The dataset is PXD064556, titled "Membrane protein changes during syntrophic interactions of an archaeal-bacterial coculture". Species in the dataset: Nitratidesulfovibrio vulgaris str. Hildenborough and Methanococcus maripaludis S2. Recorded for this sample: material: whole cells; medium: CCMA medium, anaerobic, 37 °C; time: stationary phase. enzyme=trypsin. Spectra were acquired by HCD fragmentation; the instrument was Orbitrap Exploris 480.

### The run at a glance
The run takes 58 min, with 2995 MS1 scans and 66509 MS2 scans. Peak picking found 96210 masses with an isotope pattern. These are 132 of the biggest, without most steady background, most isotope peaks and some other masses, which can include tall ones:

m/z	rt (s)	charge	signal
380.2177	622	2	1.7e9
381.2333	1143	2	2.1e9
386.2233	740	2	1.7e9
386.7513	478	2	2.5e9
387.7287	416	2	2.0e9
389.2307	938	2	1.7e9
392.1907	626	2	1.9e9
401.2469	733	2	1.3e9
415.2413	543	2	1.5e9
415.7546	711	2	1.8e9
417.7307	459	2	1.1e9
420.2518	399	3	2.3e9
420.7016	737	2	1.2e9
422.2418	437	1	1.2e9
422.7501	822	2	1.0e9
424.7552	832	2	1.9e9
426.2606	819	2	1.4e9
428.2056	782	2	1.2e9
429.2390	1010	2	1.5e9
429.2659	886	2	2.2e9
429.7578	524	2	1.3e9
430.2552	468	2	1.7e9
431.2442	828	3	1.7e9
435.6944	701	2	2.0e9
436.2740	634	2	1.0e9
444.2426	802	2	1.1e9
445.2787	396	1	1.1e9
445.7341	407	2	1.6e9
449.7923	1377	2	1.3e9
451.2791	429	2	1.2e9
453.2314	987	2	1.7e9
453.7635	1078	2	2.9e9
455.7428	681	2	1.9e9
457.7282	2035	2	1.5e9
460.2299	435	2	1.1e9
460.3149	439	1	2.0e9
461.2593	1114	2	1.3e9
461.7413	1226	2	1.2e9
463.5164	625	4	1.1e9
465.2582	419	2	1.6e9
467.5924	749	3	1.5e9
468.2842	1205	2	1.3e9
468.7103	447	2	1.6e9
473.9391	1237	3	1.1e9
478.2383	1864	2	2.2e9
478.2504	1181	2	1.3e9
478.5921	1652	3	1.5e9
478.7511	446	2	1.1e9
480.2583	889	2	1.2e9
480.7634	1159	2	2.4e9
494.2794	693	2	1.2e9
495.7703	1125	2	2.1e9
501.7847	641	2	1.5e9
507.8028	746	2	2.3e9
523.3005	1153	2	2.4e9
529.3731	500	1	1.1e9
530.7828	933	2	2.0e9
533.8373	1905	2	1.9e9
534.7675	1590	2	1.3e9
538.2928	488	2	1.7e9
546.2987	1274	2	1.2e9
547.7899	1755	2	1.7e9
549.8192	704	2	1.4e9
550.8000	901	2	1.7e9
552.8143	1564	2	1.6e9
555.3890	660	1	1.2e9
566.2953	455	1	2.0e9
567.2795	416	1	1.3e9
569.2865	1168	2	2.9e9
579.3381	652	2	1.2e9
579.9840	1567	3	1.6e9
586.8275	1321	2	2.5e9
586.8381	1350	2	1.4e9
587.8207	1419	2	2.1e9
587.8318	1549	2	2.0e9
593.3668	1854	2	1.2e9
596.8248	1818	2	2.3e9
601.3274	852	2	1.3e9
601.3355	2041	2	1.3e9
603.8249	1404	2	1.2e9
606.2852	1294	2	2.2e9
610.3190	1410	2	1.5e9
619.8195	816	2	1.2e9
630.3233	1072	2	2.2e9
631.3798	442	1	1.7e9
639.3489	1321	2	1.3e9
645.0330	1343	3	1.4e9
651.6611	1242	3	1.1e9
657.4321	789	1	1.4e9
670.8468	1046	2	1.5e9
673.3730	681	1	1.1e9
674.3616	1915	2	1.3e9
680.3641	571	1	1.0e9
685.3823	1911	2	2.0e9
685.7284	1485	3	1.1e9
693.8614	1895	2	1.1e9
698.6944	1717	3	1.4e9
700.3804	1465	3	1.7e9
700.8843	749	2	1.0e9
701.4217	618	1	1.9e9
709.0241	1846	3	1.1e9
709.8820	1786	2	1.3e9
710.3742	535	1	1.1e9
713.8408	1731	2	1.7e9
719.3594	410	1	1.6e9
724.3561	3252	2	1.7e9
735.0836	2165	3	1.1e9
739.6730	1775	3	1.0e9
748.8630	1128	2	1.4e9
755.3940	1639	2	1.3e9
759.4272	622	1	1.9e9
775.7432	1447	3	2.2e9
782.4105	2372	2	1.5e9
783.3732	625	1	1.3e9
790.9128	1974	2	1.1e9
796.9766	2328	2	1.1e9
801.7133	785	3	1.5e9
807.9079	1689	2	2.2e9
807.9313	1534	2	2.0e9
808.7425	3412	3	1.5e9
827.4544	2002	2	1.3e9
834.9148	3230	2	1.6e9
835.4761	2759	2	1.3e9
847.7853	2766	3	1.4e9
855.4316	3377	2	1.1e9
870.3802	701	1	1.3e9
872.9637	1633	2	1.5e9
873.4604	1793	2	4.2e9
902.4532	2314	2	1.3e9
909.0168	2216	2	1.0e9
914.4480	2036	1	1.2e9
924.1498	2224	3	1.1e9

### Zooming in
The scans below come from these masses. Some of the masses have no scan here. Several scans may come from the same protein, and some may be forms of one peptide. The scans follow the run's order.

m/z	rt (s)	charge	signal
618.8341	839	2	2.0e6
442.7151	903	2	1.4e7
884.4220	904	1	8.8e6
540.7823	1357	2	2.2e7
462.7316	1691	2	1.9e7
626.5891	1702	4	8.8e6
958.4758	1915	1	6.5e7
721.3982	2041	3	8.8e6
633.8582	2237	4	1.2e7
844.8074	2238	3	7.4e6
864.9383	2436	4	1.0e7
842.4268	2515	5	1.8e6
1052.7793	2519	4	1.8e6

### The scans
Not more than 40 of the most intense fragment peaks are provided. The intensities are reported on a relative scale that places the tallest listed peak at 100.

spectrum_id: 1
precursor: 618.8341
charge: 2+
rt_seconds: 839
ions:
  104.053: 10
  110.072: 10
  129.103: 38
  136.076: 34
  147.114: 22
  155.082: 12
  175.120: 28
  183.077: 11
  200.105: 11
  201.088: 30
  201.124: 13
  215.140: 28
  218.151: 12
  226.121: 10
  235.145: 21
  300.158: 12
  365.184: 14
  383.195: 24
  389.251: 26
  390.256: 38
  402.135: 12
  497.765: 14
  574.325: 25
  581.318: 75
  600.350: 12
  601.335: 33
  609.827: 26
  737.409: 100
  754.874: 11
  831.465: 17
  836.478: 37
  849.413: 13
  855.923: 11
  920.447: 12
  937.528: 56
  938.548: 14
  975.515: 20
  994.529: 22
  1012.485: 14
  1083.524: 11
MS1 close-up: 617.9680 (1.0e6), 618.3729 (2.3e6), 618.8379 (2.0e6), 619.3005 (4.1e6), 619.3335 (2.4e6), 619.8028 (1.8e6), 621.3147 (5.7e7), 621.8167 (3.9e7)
Leading candidate: ELYENAKELK
Confidence in the match: 90%
From: Phosphoserine phosphatase (MMP0542, Q6LZT1, Methanococcus maripaludis)
Assignments:
y1-H2O: 129.103
immonium Y: 136.076
y1: 147.114
a2: 215.140
y8^2+: 497.765
prec-H2O^2+: 609.827
y7: 831.465
y8: 994.529
Probable second peptide in the scan: EAVTVGVPHATR (2+, m/z 618.84): y1 175.120, b2 201.088, y5 581.318, y7 737.409, y8 836.478, y9 937.528

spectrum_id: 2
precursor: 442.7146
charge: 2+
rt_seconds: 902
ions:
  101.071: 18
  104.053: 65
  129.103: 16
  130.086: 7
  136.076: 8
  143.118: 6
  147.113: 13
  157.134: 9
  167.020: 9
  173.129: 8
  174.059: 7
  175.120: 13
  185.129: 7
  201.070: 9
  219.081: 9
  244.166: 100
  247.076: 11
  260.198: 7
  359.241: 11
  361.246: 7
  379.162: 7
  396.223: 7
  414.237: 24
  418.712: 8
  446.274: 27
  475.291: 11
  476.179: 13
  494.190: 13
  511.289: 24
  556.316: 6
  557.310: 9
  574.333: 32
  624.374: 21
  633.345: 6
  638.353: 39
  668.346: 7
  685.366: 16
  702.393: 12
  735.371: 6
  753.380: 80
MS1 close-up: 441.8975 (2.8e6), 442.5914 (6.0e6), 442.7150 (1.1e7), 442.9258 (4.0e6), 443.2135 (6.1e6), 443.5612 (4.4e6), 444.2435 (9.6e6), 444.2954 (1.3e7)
Leading candidate: MDYNTIK
Confidence in the match: 99%
From: Phosphoserine phosphatase (MMP0542, Q6LZT1, Methanococcus maripaludis)
Assignments:
immonium M: 104.053
y1-H2O: 129.103
y1-NH3: 130.086
immonium Y: 136.076
y1: 147.113
a2: 219.081
b2: 247.076
y2: 260.198
y3: 361.246
int. YNT: 379.162
y4: 475.291
int. DYNT: 494.190
y5: 638.353
y6-H2O: 735.371
y6: 753.380
Probable second peptide in the scan: KGVEPLQQSALR (3+, m/z 442.59): y1 175.120, y3 359.241, b4 414.237, y4 446.274, b5 511.289, y5 574.333, b6 624.374, y6 702.393

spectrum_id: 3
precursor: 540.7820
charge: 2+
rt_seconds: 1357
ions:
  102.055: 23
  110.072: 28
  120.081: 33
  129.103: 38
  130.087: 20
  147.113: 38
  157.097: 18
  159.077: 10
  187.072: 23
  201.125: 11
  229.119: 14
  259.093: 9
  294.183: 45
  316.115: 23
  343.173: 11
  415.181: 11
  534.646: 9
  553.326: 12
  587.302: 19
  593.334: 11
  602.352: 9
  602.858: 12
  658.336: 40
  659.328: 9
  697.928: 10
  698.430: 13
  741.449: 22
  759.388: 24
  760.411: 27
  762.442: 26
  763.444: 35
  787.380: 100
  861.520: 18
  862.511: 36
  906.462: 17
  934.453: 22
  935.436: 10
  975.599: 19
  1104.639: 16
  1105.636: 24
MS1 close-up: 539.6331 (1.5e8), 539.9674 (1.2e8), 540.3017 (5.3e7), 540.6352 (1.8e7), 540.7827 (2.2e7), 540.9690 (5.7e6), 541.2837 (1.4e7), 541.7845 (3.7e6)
Leading candidate: RADMLAEFK
Confidence in the match: 99%
From: Phosphoserine phosphatase (MMP0542, Q6LZT1, Methanococcus maripaludis)
Assignments:
immonium E: 102.055
immonium F: 120.081
y1-H2O: 129.103
y1-NH3: 130.087
y1: 147.113
y2: 294.183
b3: 343.173
b5: 587.302
b6: 658.336
a7: 759.388
b7: 787.380
b8: 934.453

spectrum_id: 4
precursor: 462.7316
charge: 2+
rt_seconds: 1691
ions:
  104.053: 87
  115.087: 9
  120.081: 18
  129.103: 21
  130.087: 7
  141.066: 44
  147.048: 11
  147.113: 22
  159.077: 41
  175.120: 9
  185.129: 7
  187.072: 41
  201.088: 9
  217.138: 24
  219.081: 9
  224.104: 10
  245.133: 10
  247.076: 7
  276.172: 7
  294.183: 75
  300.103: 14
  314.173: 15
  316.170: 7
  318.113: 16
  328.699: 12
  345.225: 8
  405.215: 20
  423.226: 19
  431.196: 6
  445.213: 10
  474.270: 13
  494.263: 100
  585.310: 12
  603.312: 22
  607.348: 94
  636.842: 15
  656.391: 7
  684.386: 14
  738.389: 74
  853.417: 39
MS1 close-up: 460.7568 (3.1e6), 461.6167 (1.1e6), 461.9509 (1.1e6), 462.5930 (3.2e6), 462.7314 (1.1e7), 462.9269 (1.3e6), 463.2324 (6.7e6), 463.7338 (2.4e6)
Against scan 3, the neutral mass is about 156.10 Da lighter. The peaks in common include that scan's y1 and y2. Moved by the same mass: that scan's b3 to 187.072 (b2 here), b5 to 431.196 (b4 here).
Leading candidate: ADMLAEFK
Confidence in the match: 99%
From: Phosphoserine phosphatase (MMP0542, Q6LZT1, Methanococcus maripaludis)
Assignments:
immonium M: 104.053
immonium F: 120.081
y1-H2O: 129.103
y1-NH3: 130.087
y1: 147.113
a2: 159.077
int. LA: 185.129
b2: 187.072
int. AE: 201.088
int. ML-CO: 217.138
int. DM-CO: 219.081
int. ML: 245.133
int. DM: 247.076
y2-H2O: 276.172
y2: 294.183
b3-H2O: 300.103
int. LAE: 314.173
int. MLA: 316.170
b3: 318.113
y3-H2O: 405.215
y3: 423.226
b4: 431.196
int. MLAE: 445.213
y4: 494.263
y5: 607.348
y6: 738.389
y7: 853.417

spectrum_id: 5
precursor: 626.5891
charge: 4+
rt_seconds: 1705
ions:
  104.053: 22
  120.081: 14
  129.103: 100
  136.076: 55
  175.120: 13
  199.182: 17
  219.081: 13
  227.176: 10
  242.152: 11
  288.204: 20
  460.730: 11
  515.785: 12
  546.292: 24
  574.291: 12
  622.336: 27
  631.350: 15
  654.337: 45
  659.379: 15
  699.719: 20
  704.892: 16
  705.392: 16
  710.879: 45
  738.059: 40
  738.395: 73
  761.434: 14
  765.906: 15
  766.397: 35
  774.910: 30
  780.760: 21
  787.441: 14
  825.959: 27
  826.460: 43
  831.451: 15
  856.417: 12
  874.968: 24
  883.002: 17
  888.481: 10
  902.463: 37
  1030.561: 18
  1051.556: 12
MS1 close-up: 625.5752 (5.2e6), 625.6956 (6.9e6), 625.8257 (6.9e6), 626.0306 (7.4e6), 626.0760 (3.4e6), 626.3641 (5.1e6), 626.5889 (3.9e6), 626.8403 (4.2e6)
Leading candidate: YKDLREDININVKDQIEEIR
Confidence in the match: 99%
From: Phosphoserine phosphatase (MMP0542, Q6LZT1, Methanococcus maripaludis)
Assignments:
immonium Y: 136.076
y1: 175.120
y2: 288.204
b7^2+: 460.730
y8^2+: 515.785
y4: 546.292
b9^2+: 574.291
y10^2+: 622.336
y5: 659.379
y17^3+: 699.719
y18^3+: 738.059
y18^3+ iso1: 738.395
y19^3+: 780.760
y6: 787.441
y7: 902.463
y8: 1030.561

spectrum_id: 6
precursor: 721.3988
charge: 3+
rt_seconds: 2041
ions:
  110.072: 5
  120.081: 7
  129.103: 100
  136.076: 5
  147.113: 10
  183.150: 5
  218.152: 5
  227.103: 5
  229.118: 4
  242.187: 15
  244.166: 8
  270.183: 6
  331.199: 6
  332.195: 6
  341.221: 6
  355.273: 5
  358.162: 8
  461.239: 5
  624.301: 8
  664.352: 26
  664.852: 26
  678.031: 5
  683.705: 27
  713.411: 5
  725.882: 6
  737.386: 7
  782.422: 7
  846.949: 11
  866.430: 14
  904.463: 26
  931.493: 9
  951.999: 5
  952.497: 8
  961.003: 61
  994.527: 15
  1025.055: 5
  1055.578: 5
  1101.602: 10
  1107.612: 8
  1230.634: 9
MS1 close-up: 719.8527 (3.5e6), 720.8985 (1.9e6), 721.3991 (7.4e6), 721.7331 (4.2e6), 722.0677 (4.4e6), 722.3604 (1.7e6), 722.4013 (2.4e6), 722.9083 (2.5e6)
Leading candidate: IKLDEINTQIKELYENAK
Confidence in the match: 99%
From: Phosphoserine phosphatase (MMP0542, Q6LZT1, Methanococcus maripaludis)
Assignments:
y1-H2O: 129.103
immonium Y: 136.076
y1: 147.113
y2: 218.152
int. LD: 229.118
b2: 242.187
y3: 332.195
b3: 355.273
int. LDE: 358.162
y4: 461.239
y5: 624.301
y17^3+: 683.705
b12^2+: 713.411
y12^2+: 725.882
y6: 737.386
y13^2+: 782.422
y14^2+: 846.949
y7: 866.430
y15^2+: 904.463
y16-H2O^2+: 951.999
y16-NH3^2+: 952.497
y16^2+: 961.003
y8: 994.527
y17^2+: 1025.055
b9: 1055.578
y9: 1107.612

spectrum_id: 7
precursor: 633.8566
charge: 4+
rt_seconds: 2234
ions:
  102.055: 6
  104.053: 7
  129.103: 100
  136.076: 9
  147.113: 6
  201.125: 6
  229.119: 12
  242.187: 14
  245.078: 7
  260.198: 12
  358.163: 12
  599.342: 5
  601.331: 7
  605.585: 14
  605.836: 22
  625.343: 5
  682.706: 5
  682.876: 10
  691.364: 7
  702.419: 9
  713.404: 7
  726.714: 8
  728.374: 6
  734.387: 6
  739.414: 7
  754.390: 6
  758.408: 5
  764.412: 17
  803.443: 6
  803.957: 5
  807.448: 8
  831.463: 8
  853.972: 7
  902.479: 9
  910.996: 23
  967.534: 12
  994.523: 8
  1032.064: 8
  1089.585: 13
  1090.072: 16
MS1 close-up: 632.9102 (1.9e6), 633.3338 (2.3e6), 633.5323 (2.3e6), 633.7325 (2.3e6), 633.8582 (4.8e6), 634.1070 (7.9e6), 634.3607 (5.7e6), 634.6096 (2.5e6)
Compared with scan 6, this peptide measures about 370.22 Da heavier. Recurring here: that scan's b2, b12^2+ and y1. Moved by the same mass, divided by the ion's charge: that scan's y3 to 702.419 (y6 here), y4 to 831.463 (y7 here), y5 to 994.523 (y8 here), y12^2+ to 910.996 (y15^2+ here), y13^2+ to 967.534 (y16^2+ here).
Leading candidate: IKLDEINTQIKELYENAKELK
Confidence in the match: 99%
From: Phosphoserine phosphatase (MMP0542, Q6LZT1, Methanococcus maripaludis)
Assignments:
immonium E: 102.055
y1-H2O: 129.103
immonium Y: 136.076
y1: 147.113
int. LD-CO: 201.125
int. LD: 229.119
b2: 242.187
int. DE: 245.078
y2: 260.198
int. LDE: 358.163
b5: 599.342
y20^4+: 605.585
y20^4+ iso1: 605.836
y11^2+: 682.876
y6: 702.419
b12^2+: 713.404
y18^3+: 726.714
y12^2+: 739.414
b19^3+: 758.408
y19^3+: 764.412
y13^2+: 803.443
y7: 831.463
y14^2+: 853.972
y15-NH3^2+: 902.479
y15^2+: 910.996
y16^2+: 967.534
y8: 994.523
y17^2+: 1032.064

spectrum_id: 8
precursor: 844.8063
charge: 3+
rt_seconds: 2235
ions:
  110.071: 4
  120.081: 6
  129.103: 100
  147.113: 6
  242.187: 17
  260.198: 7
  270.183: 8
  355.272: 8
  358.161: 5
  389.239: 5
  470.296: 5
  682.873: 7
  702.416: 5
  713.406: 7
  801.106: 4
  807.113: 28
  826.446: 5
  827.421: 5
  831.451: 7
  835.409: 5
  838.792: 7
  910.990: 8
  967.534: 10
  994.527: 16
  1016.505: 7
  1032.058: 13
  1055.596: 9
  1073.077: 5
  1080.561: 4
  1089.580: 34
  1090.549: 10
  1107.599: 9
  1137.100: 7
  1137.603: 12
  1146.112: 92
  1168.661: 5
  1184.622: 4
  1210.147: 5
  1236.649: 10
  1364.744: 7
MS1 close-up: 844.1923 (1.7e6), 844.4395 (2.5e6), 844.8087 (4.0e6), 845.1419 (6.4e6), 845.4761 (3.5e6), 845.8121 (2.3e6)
Same neutral mass as scan 7, in a different charge state and at about the same time. Shared peaks include that scan's y2, y6, y7, y8, y11^2+, y15^2+, y16^2+ and y17^2+.
Leading candidate: IKLDEINTQIKELYENAKELK
Confidence in the match: 99%
From: Phosphoserine phosphatase (MMP0542, Q6LZT1, Methanococcus maripaludis)
Assignments:
y1-H2O: 129.103
y1: 147.113
b2: 242.187
y2: 260.198
b3: 355.272
int. LDE: 358.161
y3: 389.239
b4: 470.296
y11^2+: 682.873
y6: 702.416
b12^2+: 713.406
y20^3+: 807.113
y7: 831.451
prec-H2O^3+: 838.792
y15^2+: 910.990
y16^2+: 967.534
y8: 994.527
y17^2+: 1032.058
y18-H2O^2+: 1080.561
y18^2+: 1089.580
y9: 1107.599
b19^2+: 1137.100
y19-NH3^2+: 1137.603
y19^2+: 1146.112
b10: 1168.661
b20-H2O^2+: 1184.622
y20^2+: 1210.147
y10: 1236.649
y11: 1364.744

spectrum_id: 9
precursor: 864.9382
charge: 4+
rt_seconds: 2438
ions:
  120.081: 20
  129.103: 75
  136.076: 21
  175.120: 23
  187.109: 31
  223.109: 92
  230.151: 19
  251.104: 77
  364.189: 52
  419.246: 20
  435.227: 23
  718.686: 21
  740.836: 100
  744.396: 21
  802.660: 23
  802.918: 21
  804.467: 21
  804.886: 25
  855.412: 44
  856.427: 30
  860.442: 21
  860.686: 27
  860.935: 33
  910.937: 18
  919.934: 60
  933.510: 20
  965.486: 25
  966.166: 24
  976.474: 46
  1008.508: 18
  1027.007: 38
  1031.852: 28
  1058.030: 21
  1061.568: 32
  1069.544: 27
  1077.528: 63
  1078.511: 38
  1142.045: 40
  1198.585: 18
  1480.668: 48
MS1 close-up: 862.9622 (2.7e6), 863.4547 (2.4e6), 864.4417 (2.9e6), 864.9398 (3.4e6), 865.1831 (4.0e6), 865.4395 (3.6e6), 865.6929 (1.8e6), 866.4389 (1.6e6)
Leading candidate: SYLAQKIEQLETTLETKPMSMDQEKDMIR
Confidence in the match: 99%
From: Phosphoserine phosphatase (MMP0542, Q6LZT1, Methanococcus maripaludis)
Assignments:
immonium Y: 136.076
y1: 175.120
a2: 223.109
int. TK: 230.151
b2: 251.104
b3: 364.189
y3: 419.246
b4: 435.227
y18^3+: 718.686
y12^2+: 740.836
b13-H2O^2+: 744.396
b7: 804.467
y13^2+: 804.886
y14^2+: 855.412
prec-H2O^4+: 860.442
prec-NH3^4+: 860.686
prec-NH3^4+ iso1: 860.935
y15^2+: 919.934
b8: 933.510
y24^3+: 965.486
y16^2+: 976.474
y17^2+: 1027.007
y26^3+: 1031.852
b9: 1061.568
y27^3+: 1069.544
y18^2+: 1077.528
y19^2+: 1142.045
y20^2+: 1198.585
y12: 1480.668

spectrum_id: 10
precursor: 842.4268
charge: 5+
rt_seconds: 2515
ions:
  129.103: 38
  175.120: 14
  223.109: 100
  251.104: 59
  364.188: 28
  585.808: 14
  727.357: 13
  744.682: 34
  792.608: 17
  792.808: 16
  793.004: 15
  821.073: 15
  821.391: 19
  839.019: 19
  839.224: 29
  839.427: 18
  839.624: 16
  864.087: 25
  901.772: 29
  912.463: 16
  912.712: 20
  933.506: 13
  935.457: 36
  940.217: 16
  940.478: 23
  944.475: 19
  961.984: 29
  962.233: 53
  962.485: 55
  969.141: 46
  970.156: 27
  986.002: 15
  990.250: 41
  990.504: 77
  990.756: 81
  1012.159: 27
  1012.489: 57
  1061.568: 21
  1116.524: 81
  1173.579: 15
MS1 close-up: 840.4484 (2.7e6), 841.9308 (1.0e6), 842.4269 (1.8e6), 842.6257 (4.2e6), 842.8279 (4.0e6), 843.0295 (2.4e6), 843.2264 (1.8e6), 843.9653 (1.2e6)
Compared with scan 9, this peptide measures about 751.37 Da heavier. The peaks in common include that scan's b2, b3, b8, b9 and y1. Shifted by that mass, divided by the ion's charge: scan 9's y12^2+ to 1116.524 (y18^2+ here), y18^3+ to 969.141 (y24^3+ here).
Leading candidate: SYLAQKIEQLETTLETKPMSMDQEKDMIREIESHR
Confidence in the match: 90%
From: Phosphoserine phosphatase (MMP0542, Q6LZT1, Methanococcus maripaludis)
Assignments:
y1: 175.120
a2: 223.109
b2: 251.104
b3: 364.188
y9^2+: 585.808
y18^3+: 744.682
y20^3+: 821.073
prec-NH3^5+: 839.019
prec-NH3^5+ iso1: 839.224
prec-NH3^5+ iso2: 839.427
prec-NH3^5+ iso3: 839.624
y21^3+: 864.087
y22^3+: 901.772
b8: 933.506
y23^3+: 935.457
y24^3+: 969.141
y25^3+: 1012.159
y25^3+ iso1: 1012.489
b9: 1061.568
y18^2+: 1116.524

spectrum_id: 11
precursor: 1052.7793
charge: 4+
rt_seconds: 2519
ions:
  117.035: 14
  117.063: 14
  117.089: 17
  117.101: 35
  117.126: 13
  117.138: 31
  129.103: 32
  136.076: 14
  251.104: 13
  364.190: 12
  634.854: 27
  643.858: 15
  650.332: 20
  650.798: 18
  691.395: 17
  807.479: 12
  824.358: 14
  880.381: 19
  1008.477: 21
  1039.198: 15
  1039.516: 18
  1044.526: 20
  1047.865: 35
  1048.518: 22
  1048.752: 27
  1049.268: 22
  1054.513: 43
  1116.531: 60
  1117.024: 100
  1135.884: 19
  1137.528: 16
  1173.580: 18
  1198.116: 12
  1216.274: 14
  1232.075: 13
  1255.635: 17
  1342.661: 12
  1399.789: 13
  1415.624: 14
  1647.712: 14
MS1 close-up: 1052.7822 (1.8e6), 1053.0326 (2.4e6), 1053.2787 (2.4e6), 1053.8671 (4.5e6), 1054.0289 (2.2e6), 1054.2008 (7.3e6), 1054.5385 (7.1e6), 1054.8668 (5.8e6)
The same neutral mass as scan 10, in a different charge state and at about the same time. Recurring here: scan 10's b2, b3 and y18^2+.
Leading candidate: SYLAQKIEQLETTLETKPMSMDQEKDMIREIESHR
Confidence in the match: 60%
Other candidates: none of these [40%]
From: Phosphoserine phosphatase (MMP0542, Q6LZT1, Methanococcus maripaludis), if the peptide is right
Assignments:
immonium Y: 136.076
b2: 251.104
b3: 364.190
b9-NH3: 1044.526
prec-NH3^4+: 1048.518
y18^2+: 1116.531
y18^2+ iso1: 1117.024

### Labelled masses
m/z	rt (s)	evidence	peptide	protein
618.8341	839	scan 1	ELYENAKELK	Phosphoserine phosphatase (Q6LZT1)
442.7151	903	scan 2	MDYNTIK	Phosphoserine phosphatase (Q6LZT1)
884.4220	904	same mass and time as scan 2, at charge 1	MDYNTIK	Phosphoserine phosphatase (Q6LZT1)
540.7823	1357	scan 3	RADMLAEFK	Phosphoserine phosphatase (Q6LZT1)
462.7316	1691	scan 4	ADMLAEFK	Phosphoserine phosphatase (Q6LZT1)
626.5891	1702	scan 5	YKDLREDININVKDQIEEIR	Phosphoserine phosphatase (Q6LZT1)
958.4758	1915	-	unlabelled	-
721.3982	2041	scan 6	IKLDEINTQIKELYENAK	Phosphoserine phosphatase (Q6LZT1)
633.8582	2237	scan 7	IKLDEINTQIKELYENAKELK	Phosphoserine phosphatase (Q6LZT1)
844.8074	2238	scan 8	IKLDEINTQIKELYENAKELK	Phosphoserine phosphatase (Q6LZT1)
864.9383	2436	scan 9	SYLAQKIEQLETTLETKPMSMDQEKDMIR	Phosphoserine phosphatase (Q6LZT1)
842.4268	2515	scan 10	SYLAQKIEQLETTLETKPMSMDQEKDMIREIESHR	Phosphoserine phosphatase (Q6LZT1)
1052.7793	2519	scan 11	SYLAQKIEQLETTLETKPMSMDQEKDMIREIESHR (uncertain)	Phosphoserine phosphatase (Q6LZT1), if the peptide is right

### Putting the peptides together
- Scans 1, 2, 3, 4, 5, 6, 7, 8, 9 and 10: 9 peptides of Phosphoserine phosphatase (MMP0542, Q6LZT1, Methanococcus maripaludis). These scans cover residues 10-37, 50-69, 75-83 and 90-124 of its 209 residues. Scan 11 may belong here too.